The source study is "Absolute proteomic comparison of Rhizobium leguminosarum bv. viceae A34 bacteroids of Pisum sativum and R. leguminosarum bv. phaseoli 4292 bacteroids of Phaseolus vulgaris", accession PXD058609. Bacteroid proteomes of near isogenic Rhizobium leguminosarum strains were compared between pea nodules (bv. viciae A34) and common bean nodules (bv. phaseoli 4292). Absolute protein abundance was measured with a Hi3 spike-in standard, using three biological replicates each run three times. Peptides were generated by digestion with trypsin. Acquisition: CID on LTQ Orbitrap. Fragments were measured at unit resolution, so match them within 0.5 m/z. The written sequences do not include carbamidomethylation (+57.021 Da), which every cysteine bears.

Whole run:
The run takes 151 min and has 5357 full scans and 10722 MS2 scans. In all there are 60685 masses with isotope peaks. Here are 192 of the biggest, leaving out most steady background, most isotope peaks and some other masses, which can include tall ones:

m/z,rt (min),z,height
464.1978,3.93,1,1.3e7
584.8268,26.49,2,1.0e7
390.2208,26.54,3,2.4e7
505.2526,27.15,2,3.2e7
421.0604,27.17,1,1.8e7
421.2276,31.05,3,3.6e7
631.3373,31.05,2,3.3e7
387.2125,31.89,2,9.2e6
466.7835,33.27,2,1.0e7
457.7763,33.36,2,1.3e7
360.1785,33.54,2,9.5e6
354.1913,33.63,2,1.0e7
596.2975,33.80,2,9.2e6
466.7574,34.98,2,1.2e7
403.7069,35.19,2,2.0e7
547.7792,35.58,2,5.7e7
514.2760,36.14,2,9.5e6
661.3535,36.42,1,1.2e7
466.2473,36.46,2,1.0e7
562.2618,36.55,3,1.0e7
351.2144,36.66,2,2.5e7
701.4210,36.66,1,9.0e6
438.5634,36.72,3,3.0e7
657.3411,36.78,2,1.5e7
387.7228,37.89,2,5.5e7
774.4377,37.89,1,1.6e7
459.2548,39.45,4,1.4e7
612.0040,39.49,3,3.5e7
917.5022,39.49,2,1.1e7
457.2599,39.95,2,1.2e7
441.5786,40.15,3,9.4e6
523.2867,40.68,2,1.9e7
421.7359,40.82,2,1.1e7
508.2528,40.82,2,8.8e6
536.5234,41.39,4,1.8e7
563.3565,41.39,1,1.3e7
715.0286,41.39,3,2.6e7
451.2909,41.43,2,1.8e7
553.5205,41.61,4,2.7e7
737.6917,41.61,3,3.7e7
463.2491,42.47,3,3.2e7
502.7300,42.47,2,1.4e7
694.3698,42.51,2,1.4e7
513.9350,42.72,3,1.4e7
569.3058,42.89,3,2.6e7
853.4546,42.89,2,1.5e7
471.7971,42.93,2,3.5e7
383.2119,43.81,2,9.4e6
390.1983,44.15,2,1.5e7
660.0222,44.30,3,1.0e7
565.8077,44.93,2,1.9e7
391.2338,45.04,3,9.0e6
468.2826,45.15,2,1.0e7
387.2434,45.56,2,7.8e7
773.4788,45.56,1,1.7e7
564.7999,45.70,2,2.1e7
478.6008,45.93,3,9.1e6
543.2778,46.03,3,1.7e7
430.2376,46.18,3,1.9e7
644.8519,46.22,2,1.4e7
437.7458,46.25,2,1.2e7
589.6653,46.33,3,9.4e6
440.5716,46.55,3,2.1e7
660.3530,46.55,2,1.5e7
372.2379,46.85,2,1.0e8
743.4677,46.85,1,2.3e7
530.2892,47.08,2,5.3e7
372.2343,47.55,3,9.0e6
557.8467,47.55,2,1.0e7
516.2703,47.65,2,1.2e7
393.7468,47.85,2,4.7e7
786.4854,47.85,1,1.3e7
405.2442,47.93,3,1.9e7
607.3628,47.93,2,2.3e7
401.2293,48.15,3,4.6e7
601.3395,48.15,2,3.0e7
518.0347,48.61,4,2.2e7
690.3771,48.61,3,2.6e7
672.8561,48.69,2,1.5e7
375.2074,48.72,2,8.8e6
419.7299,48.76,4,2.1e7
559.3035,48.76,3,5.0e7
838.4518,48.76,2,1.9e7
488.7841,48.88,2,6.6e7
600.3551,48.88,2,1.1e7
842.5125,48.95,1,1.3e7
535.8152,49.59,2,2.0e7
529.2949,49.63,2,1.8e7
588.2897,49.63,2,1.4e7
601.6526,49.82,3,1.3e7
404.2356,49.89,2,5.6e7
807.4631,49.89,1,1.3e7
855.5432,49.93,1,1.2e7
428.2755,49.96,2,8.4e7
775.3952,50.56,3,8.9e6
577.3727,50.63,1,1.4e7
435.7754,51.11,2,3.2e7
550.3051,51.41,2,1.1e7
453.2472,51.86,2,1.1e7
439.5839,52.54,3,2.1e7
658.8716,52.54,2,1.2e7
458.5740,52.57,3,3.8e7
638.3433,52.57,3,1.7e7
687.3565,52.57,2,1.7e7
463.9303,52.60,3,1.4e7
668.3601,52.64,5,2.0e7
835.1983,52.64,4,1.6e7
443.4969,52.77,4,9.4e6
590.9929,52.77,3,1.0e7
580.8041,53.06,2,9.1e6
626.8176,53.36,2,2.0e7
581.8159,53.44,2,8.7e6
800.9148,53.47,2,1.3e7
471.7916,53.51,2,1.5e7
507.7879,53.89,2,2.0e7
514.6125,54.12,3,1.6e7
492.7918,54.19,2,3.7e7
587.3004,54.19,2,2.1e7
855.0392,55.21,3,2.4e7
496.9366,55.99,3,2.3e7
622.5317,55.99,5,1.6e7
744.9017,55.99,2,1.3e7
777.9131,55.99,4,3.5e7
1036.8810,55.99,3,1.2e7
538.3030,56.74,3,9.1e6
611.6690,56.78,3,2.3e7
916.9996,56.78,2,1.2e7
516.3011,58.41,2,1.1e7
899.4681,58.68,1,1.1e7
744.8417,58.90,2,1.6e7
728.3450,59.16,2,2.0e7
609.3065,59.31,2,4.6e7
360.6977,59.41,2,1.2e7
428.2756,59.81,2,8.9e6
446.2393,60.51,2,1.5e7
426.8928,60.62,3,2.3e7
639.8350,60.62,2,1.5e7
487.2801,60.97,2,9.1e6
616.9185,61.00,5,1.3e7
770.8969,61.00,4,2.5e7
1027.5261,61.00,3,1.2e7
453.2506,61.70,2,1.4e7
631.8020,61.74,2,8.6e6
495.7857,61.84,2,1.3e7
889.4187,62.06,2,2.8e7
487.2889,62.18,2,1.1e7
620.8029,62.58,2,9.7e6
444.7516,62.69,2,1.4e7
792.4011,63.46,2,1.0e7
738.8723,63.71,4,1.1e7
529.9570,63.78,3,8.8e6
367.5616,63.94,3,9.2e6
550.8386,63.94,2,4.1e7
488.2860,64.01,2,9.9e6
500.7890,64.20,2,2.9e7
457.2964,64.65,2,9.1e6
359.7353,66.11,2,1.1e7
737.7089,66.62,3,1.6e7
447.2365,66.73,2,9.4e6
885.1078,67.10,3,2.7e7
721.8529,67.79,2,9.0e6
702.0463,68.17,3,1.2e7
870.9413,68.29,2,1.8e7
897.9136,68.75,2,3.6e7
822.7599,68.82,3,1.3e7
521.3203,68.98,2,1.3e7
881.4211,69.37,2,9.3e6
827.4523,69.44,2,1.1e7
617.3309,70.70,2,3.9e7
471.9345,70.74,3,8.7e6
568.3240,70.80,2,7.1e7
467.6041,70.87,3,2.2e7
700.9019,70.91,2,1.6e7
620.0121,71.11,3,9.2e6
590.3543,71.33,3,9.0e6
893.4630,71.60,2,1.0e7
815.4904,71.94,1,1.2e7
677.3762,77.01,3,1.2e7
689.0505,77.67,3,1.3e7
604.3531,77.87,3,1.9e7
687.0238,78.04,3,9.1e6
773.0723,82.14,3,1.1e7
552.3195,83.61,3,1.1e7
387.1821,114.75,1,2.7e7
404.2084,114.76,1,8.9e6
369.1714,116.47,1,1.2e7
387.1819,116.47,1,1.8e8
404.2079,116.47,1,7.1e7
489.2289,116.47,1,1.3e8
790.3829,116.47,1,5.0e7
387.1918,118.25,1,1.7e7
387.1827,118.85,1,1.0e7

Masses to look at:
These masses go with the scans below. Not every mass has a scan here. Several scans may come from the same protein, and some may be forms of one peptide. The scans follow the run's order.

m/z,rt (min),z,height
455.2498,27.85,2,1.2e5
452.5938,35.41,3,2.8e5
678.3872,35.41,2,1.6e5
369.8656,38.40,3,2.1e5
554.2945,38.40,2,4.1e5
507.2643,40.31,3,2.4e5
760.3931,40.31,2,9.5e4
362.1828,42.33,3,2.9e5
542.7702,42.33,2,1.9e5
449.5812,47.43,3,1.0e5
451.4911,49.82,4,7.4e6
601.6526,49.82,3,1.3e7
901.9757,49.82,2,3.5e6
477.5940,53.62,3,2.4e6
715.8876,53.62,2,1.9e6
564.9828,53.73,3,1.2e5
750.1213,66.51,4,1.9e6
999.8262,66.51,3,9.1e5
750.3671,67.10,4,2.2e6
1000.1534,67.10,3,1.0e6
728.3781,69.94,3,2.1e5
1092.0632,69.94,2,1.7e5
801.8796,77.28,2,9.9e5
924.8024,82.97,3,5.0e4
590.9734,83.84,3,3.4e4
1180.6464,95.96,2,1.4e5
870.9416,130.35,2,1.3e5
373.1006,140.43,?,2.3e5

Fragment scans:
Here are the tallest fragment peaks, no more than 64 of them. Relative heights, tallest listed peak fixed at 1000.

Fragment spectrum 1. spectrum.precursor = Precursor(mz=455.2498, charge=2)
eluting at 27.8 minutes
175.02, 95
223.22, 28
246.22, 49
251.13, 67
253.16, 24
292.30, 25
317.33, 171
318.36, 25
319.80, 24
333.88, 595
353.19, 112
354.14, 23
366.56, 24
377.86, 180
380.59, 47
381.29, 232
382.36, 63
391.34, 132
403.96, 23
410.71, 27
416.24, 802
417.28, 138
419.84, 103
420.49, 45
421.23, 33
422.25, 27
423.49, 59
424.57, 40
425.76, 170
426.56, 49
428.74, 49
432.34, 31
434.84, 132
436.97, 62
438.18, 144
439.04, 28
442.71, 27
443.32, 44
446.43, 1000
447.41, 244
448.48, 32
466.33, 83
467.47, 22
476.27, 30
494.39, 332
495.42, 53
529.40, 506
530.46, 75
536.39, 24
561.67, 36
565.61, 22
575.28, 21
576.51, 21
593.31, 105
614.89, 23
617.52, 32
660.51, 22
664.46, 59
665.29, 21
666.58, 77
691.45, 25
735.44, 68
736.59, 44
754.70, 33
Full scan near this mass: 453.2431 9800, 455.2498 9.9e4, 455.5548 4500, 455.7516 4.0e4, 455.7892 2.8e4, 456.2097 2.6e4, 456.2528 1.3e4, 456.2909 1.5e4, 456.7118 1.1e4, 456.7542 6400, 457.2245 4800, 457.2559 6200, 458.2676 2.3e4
Interpreted peaks:
175.02: y1 +R
246.22: y2 +A
317.33: y3 +A
416.24: y4 +V
529.40: y5 +I
666.58: y6 +H
333.88: y6++
391.34: y7++ +D
419.84: y8++ +G
381.29: b4
494.39: b5 +I
593.31: b6 +V
664.46: b7 +A
735.44: b8 +A
476.27: b5-H2O
575.28: b6-H2O
353.19: a4
466.33: a5
446.43: precursor-H2O++
382.36: b4 M+1
417.28: y4 M+1
495.42: b5 M+1
530.46: y5 M+1
665.29: b7 M+1
Sequence: AGDHIVAAR - 99%
Protein: O-succinylhomoserine sulfhydrylase (metZ, A0A2Z4YIH1)

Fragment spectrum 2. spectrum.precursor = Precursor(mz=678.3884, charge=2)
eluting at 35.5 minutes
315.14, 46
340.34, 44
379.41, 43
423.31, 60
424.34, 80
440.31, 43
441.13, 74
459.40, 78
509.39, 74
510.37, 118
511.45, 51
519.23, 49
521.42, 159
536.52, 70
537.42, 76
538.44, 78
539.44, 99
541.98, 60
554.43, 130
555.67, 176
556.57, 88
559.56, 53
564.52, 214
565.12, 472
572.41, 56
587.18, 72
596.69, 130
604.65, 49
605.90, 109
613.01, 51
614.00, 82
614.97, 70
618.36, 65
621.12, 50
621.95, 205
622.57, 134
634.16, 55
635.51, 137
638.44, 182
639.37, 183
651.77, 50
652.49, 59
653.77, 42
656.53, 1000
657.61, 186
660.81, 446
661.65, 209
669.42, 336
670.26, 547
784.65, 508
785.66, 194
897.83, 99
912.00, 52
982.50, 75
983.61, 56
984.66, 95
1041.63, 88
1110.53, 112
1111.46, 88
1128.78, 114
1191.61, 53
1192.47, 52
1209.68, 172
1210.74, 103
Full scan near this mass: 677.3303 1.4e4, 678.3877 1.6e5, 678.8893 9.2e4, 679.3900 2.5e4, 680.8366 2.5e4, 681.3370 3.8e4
Interpreted peaks:
559.56: y5
656.53: y6 +P
784.65: y7 +K
897.83: y8 +I
984.66: y9 +S
1041.63: y10 +G
521.42: y10++
1128.78: y11 +S
565.12: y11++
621.95: y12++ +N
315.14: b3 +INS
459.40: b5 +GS
572.41: b6 +I
1110.53: b11
1209.68: b12 +V
554.43: b6-H2O
669.42: precursor-H2O++
657.61: y6 M+1
785.66: y7 M+1
1111.46: b11 M+1
1210.74: b12 M+1
Sequence: INSGSIKPNQAVK - 99%
Protein: Large ribosomal subunit assembly factor BipA (typA, A0A3S3YI72)

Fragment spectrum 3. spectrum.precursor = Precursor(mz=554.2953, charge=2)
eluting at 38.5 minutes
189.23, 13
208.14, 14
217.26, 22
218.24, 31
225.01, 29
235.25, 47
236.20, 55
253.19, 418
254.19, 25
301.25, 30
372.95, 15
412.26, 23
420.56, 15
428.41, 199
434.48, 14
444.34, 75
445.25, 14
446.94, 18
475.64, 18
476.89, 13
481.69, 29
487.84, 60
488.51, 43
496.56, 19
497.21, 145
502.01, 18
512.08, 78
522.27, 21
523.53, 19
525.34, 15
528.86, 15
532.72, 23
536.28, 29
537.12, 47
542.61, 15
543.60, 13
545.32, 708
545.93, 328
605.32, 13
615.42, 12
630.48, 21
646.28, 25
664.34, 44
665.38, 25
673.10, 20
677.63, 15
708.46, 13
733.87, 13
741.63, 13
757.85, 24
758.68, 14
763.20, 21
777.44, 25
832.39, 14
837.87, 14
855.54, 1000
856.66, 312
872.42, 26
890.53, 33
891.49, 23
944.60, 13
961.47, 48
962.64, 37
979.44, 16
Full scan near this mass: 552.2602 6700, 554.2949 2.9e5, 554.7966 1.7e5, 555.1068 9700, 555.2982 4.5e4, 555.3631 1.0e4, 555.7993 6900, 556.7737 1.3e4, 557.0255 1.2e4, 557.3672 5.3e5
Interpreted peaks:
218.24: y2 +AK
444.34: y4 +II
630.48: y6 +AD
855.54: y8 +PQ
428.41: y8++
497.21: y9++ +H
253.19: b2 +DH
664.34: b6
777.44: b7 +I
890.53: b8 +I
961.47: b9 +A
235.25: b2-H2O
646.28: b6-H2O
872.42: b8-H2O
545.32: precursor-H2O++
445.25: y4 M+1
665.38: b6 M+1
856.66: y8 M+1
891.49: b8 M+1
Sequence: DHPQADIIAK - 99%
Protein: O-succinylhomoserine sulfhydrylase (metZ, A0A2Z4YIH1)

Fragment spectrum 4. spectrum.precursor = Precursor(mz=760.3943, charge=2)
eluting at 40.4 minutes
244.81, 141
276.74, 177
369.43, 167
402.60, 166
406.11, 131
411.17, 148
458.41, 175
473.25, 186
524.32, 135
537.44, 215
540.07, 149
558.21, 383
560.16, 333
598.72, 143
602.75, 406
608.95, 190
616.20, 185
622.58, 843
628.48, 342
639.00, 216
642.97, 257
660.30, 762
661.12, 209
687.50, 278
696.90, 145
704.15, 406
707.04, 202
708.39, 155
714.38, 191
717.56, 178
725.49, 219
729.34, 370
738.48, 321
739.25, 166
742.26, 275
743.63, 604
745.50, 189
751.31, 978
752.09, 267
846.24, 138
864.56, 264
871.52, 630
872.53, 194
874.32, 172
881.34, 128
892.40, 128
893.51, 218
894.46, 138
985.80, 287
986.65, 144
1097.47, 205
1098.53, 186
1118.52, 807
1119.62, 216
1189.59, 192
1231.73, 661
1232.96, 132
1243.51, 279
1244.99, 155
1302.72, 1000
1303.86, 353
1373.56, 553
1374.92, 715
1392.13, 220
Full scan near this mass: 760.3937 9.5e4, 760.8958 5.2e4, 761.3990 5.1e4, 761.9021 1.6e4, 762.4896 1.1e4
Interpreted peaks:
628.48: y6
871.52: y8 +SR
985.80: y9 +N
558.21: y10++ +E
1243.51: y11 +E
622.58: y11++
704.15: y12++ +Y
406.11: b3 +IYE
892.40: b7
1118.52: b9 +PE
1231.73: b10 +L
1302.72: b11 +A
1373.56: b12 +A
687.50: b12++
874.32: b7-H2O
751.31: precursor-H2O++
872.53: y8 M+1
986.65: y9 M+1
1119.62: b9 M+1
1303.86: b11 M+1
Sequence: IYEENSRPELAAK - 99%
Protein: GatB/YqeY domain-containing protein (A4U53_01875, A0A179BRI4)

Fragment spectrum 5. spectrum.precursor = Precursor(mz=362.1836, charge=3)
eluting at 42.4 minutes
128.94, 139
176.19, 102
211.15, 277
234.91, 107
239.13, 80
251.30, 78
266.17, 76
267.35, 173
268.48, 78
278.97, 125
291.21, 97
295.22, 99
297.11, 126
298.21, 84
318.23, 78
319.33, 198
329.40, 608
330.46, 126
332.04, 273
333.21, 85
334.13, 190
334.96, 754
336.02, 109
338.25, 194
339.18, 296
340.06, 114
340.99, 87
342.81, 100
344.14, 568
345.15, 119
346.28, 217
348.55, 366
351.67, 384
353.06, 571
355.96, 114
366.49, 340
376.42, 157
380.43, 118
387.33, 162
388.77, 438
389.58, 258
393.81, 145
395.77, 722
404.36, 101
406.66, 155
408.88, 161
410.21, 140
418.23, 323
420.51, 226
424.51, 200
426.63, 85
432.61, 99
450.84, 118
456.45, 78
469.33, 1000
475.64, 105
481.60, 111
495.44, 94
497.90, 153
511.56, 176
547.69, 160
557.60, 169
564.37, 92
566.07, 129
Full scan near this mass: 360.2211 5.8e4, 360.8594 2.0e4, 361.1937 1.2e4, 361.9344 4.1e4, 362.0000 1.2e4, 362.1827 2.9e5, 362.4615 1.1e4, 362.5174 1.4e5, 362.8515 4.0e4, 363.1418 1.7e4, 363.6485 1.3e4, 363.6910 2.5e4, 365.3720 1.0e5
Interpreted peaks:
338.25: y6++
395.77: y7++ +D
469.33: y8++ +F
295.22: b2 +FF
410.21: b3 +D
Sequence: FFDEGDKVK - 85%
Protein: Translation initiation factor IF-3 (infC, B5ZXR7)

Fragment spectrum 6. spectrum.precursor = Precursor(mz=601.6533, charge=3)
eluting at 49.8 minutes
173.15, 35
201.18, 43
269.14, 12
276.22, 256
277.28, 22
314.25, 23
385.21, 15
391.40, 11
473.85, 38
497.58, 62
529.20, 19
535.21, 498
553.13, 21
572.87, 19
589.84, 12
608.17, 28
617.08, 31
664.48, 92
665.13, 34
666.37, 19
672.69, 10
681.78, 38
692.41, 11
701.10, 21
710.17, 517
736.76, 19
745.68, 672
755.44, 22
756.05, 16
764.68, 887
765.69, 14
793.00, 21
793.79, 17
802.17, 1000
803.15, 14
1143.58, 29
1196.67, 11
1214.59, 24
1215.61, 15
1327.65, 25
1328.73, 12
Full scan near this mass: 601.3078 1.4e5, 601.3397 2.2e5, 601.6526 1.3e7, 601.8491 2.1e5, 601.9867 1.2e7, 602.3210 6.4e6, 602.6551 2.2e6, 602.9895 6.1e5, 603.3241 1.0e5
Interpreted peaks:
276.22: y2 +TR
553.13: y9++
617.08: y10++ +Q
681.78: y11++ +E
710.17: y12++ +G
473.85: y12+++
745.68: y13++ +A
497.58: y13+++
802.17: y14++ +I
535.21: y14+++
201.18: b2 +SI
314.25: b3 +I
764.68: b14++
1214.59: y10-H2O
701.10: y12-H2O++
793.00: y14-H2O++
755.44: b14-H2O++
173.15: a2
1215.61: y10-H2O M+1
Sequence: SIIAGEQHSTIFKDTR - 99%
Protein: Periplasmic binding protein domain family protein (A4U53_02920, A0A179BR41)

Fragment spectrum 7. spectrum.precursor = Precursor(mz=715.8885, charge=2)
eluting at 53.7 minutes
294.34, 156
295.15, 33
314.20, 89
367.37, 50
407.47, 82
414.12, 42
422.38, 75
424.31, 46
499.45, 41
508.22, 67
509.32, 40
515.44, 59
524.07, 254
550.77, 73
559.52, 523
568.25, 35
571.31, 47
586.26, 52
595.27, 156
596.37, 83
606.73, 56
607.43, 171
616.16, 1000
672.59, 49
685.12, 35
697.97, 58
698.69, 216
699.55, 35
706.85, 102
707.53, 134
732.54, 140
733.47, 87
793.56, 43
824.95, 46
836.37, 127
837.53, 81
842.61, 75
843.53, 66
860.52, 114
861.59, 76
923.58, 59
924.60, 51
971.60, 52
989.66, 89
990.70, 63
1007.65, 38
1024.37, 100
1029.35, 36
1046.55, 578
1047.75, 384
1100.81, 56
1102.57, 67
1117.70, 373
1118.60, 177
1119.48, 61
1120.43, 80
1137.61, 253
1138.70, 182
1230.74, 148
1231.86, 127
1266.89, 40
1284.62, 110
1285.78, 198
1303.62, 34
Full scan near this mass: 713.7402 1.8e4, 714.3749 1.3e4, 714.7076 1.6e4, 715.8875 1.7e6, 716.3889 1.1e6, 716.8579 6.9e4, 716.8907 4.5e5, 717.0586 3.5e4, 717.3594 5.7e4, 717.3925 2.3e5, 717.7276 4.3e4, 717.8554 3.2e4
Relative to scan 6, the neutral mass is about 372.18 Da lighter. Recurring here: scan 6's b3. Moved by the same mass, divided by the ion's charge: scan 6's y12++ to 524.07 (y9++ here), y13++ to 559.52 (y10++ here), y14++ to 616.16 (y11++ here).
Interpreted peaks:
294.34: y2 +FK
407.47: y3 +I
508.22: y4 +T
595.27: y5 +S
732.54: y6 +H
860.52: y7 +Q
989.66: y8 +E
1046.55: y9 +G
524.07: y9++
1117.70: y10 +A
559.52: y10++
1230.74: y11 +I
616.16: y11++
672.59: y12++ +I
314.20: b3 +SII
571.31: b6 +AGE
836.37: b8 +QH
923.58: b9 +S
1024.37: b10 +T
1137.61: b11 +I
1284.62: b12 +F
842.61: y7-H2O
971.60: y8-H2O
367.37: b4-H2O
424.31: b5-H2O
706.85: precursor-H2O++
733.47: y6 M+1
837.53: b8 M+1
861.59: y7 M+1
990.70: y8 M+1
1047.75: y9 M+1
1118.60: y10 M+1
1138.70: b11 M+1
1231.86: y11 M+1
Sequence: SIIAGEQHSTIFK - 99%
Protein: Periplasmic binding protein domain family protein (A4U53_02920, A0A179BR41)

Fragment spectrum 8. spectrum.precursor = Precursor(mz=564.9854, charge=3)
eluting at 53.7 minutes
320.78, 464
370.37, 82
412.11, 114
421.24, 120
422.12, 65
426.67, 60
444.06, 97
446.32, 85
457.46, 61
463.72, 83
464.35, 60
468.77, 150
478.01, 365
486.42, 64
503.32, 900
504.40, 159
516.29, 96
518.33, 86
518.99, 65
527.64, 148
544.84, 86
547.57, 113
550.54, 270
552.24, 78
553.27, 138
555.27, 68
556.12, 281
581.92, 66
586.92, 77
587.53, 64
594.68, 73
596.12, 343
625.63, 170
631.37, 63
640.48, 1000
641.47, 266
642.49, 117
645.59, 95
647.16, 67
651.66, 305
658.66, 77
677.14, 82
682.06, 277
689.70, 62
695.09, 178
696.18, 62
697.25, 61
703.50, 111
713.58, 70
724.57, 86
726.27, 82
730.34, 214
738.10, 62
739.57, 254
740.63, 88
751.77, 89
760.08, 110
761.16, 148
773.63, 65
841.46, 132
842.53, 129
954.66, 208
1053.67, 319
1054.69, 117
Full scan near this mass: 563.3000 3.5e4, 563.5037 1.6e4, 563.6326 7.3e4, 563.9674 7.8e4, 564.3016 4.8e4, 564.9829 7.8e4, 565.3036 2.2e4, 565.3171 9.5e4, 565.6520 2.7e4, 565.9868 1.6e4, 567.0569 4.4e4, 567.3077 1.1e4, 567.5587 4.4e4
Interpreted peaks:
446.32: y4
503.32: y5 +G
640.48: y6 +H
320.78: y6++
739.57: y7 +V
370.37: y7++
625.63: y12++
713.58: b6
841.46: b7 +Q
421.24: b7++
954.66: b8 +L
478.01: b8++
1053.67: b9 +V
527.64: b9++
596.12: b10++ +H
760.08: b14++
486.42: y5-NH3
586.92: b10-H2O++
703.50: y13++ or b13++
504.40: y5 M+1
641.47: y6 M+1
740.63: y7 M+1
1054.69: b9 M+1
Sequence: TWRPATQLVHGGTLR - 99%
Protein: O-succinylhomoserine sulfhydrylase (metZ, A0A2Z4YIH1)

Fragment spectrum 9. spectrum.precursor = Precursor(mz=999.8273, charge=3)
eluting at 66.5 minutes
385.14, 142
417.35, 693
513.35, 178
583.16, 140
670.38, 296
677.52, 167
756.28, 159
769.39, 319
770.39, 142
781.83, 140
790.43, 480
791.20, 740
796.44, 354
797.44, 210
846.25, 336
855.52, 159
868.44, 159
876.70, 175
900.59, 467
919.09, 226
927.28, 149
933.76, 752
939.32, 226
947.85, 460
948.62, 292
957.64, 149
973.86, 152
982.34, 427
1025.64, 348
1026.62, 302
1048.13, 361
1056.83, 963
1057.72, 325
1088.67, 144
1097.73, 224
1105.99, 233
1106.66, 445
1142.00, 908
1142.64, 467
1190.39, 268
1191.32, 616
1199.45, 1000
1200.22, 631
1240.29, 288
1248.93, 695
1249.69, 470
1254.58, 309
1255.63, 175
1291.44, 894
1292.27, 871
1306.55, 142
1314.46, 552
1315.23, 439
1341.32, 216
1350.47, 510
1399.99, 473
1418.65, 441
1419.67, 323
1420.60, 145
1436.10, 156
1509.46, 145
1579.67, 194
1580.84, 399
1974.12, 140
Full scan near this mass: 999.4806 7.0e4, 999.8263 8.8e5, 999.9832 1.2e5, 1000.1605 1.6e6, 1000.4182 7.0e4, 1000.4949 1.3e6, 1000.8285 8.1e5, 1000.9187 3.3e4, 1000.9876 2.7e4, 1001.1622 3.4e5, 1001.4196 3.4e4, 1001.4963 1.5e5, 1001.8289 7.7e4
Interpreted peaks:
417.35: y4
796.44: y7 +TYD
1025.64: y9 +TK
513.35: y9++
1254.58: y11 +ND
1579.67: y14 +PEV
790.43: y14++
919.09: y16++ +KE
947.85: y17++ +G
1056.83: y19++ +MS
1105.99: y20++ +V
1142.00: y21++ +A
1199.45: y22++ +D
1248.93: y23++ +V
1314.46: y24++ +M
876.70: y24+++
1418.65: b14
1291.44: b24++
927.28: y26-H2O+++
769.39: b8-H2O
868.44: b9-H2O
677.52: y12++ or y6-H2O
781.83: y14-NH3++ or y14-H2O++
1190.39: y22-H2O++ or y22-NH3++
770.39: b8-H2O M+1
797.44: y7 M+1
1255.63: y11 M+1
1419.67: b14 M+1
Sequence: VTVAMVDAVMSGKEPEVNDTKTYDNGVK - 99%
Protein: Periplasmic binding protein domain family protein (A4U53_02920, A0A179BR41)

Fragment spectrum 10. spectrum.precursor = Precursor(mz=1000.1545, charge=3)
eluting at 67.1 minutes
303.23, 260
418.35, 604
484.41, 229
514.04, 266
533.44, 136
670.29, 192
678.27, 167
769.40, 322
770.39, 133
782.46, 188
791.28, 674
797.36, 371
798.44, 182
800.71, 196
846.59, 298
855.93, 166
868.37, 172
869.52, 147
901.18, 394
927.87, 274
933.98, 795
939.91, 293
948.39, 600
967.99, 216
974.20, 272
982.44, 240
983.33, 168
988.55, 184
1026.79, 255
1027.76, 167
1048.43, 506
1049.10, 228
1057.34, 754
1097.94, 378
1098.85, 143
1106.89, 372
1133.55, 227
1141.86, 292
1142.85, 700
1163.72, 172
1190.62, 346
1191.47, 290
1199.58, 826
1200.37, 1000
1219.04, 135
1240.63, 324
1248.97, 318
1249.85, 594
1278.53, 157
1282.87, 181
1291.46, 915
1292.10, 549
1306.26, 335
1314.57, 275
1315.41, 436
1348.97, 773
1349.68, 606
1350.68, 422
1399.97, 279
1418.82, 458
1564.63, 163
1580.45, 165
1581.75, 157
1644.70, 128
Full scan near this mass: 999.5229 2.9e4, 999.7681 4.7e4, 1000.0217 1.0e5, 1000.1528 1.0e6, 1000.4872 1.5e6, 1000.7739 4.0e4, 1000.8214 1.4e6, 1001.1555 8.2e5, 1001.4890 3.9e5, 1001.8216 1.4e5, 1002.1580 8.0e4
Relative to scan 9, the neutral mass is about 0.98 Da heavier. The peaks in common include that scan's b14, b24++, y22++, y23++ and y24++.
Interpreted peaks:
303.23: y3 +GVK
418.35: y4 +N(deam)
533.44: y5 +D
797.36: y7 +TY
1026.79: y9 +TK
514.04: y9++
791.28: y14++
948.39: y17++ +GKE
1057.34: y19++ +MS
1106.89: y20++ +V
1199.58: y22++ +DA
1248.97: y23++ +V
1314.57: y24++ +M
1399.97: y26++ +VA
1418.82: b14
1644.70: b16 +PE
1291.46: b24++
1348.97: b25++ +N(deam)
846.59: y15-H2O++
484.41: b5-H2O
769.40: b8-H2O
678.27: y6-H2O or y12++
1141.86: y10 or y21++
770.39: b8-H2O M+1
798.44: y7 M+1
1027.76: y9 M+1
Sequence: VTVAMVDAVMSGKEPEVNDTKTYDN(deam)GVK - 90%
Protein: Periplasmic binding protein domain family protein (A4U53_02920, A0A179BR41)

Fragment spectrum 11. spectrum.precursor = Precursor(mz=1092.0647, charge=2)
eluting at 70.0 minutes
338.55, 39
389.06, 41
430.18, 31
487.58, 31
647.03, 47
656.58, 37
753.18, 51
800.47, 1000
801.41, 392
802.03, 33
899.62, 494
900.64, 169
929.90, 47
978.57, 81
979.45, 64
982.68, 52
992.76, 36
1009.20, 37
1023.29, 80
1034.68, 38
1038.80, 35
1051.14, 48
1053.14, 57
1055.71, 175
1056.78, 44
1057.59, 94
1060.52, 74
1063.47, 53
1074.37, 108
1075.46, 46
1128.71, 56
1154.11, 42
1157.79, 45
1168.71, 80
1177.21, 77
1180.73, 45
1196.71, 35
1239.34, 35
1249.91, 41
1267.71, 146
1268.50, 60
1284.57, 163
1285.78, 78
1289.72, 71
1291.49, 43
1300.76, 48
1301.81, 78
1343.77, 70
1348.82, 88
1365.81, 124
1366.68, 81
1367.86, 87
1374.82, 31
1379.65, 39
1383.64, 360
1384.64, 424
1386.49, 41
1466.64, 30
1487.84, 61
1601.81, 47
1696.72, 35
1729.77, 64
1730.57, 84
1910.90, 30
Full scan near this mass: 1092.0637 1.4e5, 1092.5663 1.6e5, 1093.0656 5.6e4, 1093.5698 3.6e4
Interpreted peaks:
487.58: y4
800.47: y7 +PTD
899.62: y8 +V
1055.71: y10 +GV
1300.76: y12 +NM
1601.81: y15 +DGE
1729.77: y17 +GA
978.57: y19++ +LI
1128.71: b11
1284.57: b13 +GV
1383.64: b14 +V
1696.72: b17 +PTD
1267.71: b13-NH3
1365.81: b14-H2O
1168.71: y11-H2O or b12-NH3
801.41: y7 M+1
900.64: y8 M+1
1056.78: y10 M+1
1730.57: y17 M+1
Sequence: VQLIGADGENMGVVPTDQALR - 90%
Protein: Translation initiation factor IF-3 (infC, B5ZXR7)

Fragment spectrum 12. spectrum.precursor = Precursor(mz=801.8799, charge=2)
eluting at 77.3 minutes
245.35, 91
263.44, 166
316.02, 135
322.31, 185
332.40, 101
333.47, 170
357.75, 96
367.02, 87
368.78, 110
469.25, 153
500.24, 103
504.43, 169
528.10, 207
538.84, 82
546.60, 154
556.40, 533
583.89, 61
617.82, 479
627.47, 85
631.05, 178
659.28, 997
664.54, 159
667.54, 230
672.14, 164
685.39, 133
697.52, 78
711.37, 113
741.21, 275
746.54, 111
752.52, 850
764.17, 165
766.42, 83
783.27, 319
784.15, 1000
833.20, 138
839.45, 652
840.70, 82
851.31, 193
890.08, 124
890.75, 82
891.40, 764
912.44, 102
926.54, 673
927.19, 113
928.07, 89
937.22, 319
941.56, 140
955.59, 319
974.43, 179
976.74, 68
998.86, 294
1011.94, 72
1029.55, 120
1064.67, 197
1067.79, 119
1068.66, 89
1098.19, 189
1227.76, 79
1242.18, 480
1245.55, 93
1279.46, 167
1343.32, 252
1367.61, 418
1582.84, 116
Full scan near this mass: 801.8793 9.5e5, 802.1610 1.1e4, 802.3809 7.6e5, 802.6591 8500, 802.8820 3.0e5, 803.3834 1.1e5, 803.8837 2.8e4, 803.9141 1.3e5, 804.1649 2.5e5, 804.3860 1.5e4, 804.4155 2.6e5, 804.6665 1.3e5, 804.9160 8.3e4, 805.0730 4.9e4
Interpreted peaks:
322.31: y2 +FR
469.25: y3 +F
556.40: y4 +S
752.52: y6 +PV
839.45: y7 +S
926.54: y8 +S
672.14: y12++
851.31: b8
659.28: b6-H2O
1029.55: b10-H2O
Sequence: EMTSDISSPVSFFR - 99%
Protein: Aquaporin Z (GGE66_006767, A0A7X0DYW0)

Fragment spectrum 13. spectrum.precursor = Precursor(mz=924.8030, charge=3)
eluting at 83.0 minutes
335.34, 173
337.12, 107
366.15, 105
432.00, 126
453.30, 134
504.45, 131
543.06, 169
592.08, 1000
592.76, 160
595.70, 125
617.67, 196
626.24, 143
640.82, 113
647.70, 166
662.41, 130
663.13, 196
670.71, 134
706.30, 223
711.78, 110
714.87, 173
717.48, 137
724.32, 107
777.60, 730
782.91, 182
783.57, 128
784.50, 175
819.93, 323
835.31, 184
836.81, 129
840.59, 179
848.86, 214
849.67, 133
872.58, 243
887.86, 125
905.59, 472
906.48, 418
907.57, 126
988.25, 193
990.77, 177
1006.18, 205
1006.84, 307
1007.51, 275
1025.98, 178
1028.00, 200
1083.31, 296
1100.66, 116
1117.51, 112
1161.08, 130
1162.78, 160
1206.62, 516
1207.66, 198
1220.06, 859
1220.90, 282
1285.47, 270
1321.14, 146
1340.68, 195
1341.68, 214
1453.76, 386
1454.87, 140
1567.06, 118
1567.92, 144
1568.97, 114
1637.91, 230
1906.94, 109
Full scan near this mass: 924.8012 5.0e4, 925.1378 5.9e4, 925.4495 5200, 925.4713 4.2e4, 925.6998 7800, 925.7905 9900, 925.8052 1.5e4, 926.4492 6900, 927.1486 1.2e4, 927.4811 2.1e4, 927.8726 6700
Interpreted peaks:
335.34: y3 +MGK
706.30: y7
777.60: y8 +A
905.59: y10 +GA
453.30: y10++
1006.84: y11 +T
1206.62: y13 +AE
782.91: y24+++
592.08: b11++
1340.68: b13 +SA
1453.76: b14 +I
1637.91: b16 +IA
1220.06: b25++
1285.47: b26++ +M
1117.51: y12-H2O
724.32: b7-H2O
1906.94: b19-H2O
1207.66: y13 M+1
1454.87: b14 M+1
Sequence: (pyro)-QLSDSEVRANVSAIIAETGAAGAKDMGK - 90%
Protein: GatB/YqeY domain-containing protein (A4U53_01875, A0A179BRI4)

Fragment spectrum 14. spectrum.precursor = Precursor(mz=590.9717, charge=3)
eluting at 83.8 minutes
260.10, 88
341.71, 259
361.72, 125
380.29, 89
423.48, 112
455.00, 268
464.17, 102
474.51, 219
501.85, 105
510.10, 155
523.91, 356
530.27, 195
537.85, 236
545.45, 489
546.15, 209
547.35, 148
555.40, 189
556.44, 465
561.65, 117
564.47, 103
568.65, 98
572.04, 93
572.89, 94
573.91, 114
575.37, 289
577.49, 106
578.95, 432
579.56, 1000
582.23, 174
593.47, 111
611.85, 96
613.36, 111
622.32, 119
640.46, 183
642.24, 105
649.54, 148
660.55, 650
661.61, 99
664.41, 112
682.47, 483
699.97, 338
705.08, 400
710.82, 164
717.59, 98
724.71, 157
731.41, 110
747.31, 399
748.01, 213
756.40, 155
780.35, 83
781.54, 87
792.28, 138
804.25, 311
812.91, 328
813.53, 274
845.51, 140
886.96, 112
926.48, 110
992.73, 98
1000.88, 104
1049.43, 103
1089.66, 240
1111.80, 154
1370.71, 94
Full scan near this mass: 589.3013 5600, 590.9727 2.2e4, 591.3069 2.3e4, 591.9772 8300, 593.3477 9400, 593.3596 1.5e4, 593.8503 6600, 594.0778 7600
Interpreted peaks:
474.51: y4
660.55: y5 +W
731.41: y6 +A
845.51: y7 +N
423.48: y7++
992.73: y8 +F
1089.66: y9 +P
545.45: y9++
682.47: b7
341.71: b7++
926.48: b9 +PF
1111.80: b11 +NA
556.44: b11++
649.54: b12++ +W
699.97: b13++ +T
756.40: b14++ +L
812.91: b15++ +L
664.41: b7-H2O
455.00: b9-H2O++
640.46: b12-H2O++
804.25: b15-H2O++
464.17: b9++ or b5
661.61: y5 M+1
Sequence: HTGPAMSPFNAWTLLK - 99%
Protein: O-succinylhomoserine sulfhydrylase (metZ, A0A2Z4YIH1)

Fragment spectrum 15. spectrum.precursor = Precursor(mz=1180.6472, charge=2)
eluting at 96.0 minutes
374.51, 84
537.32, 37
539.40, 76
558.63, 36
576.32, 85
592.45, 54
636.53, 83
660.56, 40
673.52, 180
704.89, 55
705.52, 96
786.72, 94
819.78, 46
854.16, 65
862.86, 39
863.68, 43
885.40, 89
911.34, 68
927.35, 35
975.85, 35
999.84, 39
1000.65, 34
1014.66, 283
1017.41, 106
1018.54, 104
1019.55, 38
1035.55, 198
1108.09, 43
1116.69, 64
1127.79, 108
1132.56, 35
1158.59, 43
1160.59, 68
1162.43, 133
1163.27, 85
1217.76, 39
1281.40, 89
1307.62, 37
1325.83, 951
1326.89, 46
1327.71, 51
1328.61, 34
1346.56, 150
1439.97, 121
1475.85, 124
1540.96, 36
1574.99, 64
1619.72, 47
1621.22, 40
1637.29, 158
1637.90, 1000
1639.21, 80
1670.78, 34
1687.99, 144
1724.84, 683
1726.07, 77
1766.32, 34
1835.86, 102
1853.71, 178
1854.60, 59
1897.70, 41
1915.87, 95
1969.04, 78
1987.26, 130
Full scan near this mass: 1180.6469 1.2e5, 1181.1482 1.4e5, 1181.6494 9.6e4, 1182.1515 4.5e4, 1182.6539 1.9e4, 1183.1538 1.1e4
Interpreted peaks:
374.51: y4
558.63: y6 +IA
673.52: y7 +D
786.72: y8 +I
885.40: y9 +V
1014.66: y10 +E
1127.79: y11 +L
1325.83: y13 +PT
1439.97: y14 +N
1540.96: y15 +T
1637.90: y16 +P
819.78: y16++
1724.84: y17 +S
636.53: b5
1035.55: b9
1132.56: b10 +P
1346.56: b12 +TL
1475.85: b13 +E
1574.99: b14 +V
1687.99: b15 +I
1915.87: b17 +DI
1987.26: b18 +A
854.16: y17-H2O++
705.52: b6-H2O
1017.41: b9-H2O
1969.04: b18-H2O
1326.89: y13 M+1
Sequence: VFFLESPTNPTLEVIDIAGVAK - 99%
Protein: O-succinylhomoserine sulfhydrylase (metZ, A0A2Z4YIH1)

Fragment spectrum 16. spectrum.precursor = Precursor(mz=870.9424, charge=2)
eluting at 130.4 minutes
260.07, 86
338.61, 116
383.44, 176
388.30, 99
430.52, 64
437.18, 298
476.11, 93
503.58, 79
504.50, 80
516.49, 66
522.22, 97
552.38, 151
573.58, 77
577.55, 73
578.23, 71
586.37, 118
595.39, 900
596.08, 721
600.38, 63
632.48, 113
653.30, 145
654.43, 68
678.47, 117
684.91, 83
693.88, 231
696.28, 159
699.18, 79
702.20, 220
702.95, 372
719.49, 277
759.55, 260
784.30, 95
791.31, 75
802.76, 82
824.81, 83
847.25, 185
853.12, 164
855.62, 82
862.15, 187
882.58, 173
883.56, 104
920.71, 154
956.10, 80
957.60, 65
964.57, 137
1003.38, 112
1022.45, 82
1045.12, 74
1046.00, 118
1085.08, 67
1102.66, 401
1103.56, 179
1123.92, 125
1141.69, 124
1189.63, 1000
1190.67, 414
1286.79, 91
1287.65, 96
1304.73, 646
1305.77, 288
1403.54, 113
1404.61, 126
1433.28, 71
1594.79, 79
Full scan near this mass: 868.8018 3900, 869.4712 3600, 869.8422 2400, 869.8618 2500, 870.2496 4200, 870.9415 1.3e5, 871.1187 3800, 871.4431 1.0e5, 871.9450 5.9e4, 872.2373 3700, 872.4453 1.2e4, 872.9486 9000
Interpreted peaks:
388.30: y3 +KLK
503.58: y4 +D
632.48: y5 +E
719.49: y6 +S
882.58: y7 +Y
1102.66: y9 +GY
1189.63: y10 +S
595.39: y10++
1304.73: y11 +D
552.38: b5
696.28: b7 +SG
1022.45: b9 +YY
1594.79: b14
586.37: y10-H2O++
1287.65: y11-NH3
678.47: b7-H2O
862.15: precursor-H2O++
883.56: y7 M+1
1103.56: y9 M+1
1190.67: y10 M+1
1305.77: y11 M+1
Sequence: (pyro)-QILVDSGYYSEDKLK - 99%
Protein: Periplasmic binding protein domain family protein (A4U53_02920, A0A179BR41)

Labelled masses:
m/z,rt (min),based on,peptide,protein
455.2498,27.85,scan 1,AGDHIVAAR,metZ
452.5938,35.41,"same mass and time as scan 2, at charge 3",INSGSIKPNQAVK,typA
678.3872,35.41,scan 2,INSGSIKPNQAVK,typA
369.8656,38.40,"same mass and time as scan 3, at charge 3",DHPQADIIAK,metZ
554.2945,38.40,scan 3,DHPQADIIAK,metZ
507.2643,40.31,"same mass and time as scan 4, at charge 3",IYEENSRPELAAK,GatB/YqeY domain-containing protein (A0A179BRI4)
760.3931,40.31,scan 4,IYEENSRPELAAK,GatB/YqeY domain-containing protein (A0A179BRI4)
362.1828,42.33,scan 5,FFDEGDKVK,infC
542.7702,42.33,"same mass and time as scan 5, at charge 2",FFDEGDKVK,infC
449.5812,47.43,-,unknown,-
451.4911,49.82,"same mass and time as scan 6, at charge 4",SIIAGEQHSTIFKDTR,Periplasmic binding protein domain family protein (A0A179BR41)
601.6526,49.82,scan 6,SIIAGEQHSTIFKDTR,Periplasmic binding protein domain family protein (A0A179BR41)
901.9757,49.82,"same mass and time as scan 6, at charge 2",SIIAGEQHSTIFKDTR,Periplasmic binding protein domain family protein (A0A179BR41)
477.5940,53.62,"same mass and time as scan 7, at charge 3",SIIAGEQHSTIFK,Periplasmic binding protein domain family protein (A0A179BR41)
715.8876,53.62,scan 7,SIIAGEQHSTIFK,Periplasmic binding protein domain family protein (A0A179BR41)
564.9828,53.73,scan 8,TWRPATQLVHGGTLR,metZ
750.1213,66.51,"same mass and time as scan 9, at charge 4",VTVAMVDAVMSGKEPEVNDTKTYDNGVK,Periplasmic binding protein domain family protein (A0A179BR41)
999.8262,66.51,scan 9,VTVAMVDAVMSGKEPEVNDTKTYDNGVK,Periplasmic binding protein domain family protein (A0A179BR41)
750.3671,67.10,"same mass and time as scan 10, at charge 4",VTVAMVDAVMSGKEPEVNDTKTYDN(deam)GVK,Periplasmic binding protein domain family protein (A0A179BR41)
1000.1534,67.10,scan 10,VTVAMVDAVMSGKEPEVNDTKTYDN(deam)GVK,Periplasmic binding protein domain family protein (A0A179BR41)
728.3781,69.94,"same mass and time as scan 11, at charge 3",VQLIGADGENMGVVPTDQALR,infC
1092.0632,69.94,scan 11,VQLIGADGENMGVVPTDQALR,infC
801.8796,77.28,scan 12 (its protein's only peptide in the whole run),EMTSDISSPVSFFR,Aquaporin Z (A0A7X0DYW0) (rests on one peptide)
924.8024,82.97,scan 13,(pyro)-QLSDSEVRANVSAIIAETGAAGAKDMGK,GatB/YqeY domain-containing protein (A0A179BRI4)
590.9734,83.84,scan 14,HTGPAMSPFNAWTLLK,metZ
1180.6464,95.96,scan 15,VFFLESPTNPTLEVIDIAGVAK,metZ
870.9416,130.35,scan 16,(pyro)-QILVDSGYYSEDKLK,Periplasmic binding protein domain family protein (A0A179BR41)
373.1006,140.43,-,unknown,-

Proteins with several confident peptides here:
- Scans 1, 3, 8, 14 and 15: 5 peptides of O-succinylhomoserine sulfhydrylase (metZ, A0A2Z4YIH1). These scans cover residues 4-18, 99-107, 149-170, 237-252 and 291-300 of its 394 residues.
- Scans 4 and 13: 2 peptides of GatB/YqeY domain-containing protein (A4U53_01875, A0A179BRI4). These scans cover residues 69-81 and 96-123 of its 151 residues.
- Scans 5 and 11: 2 peptides of Translation initiation factor IF-3 (infC, B5ZXR7). These scans cover residues 26-46 and 119-127 of its 178 residues.
- Scans 6, 7, 9, 10 and 16: 4 peptides of Periplasmic binding protein domain family protein (A4U53_02920, A0A179BR41). These scans cover residues 274-289, 294-321 and 340-354 of its 354 residues.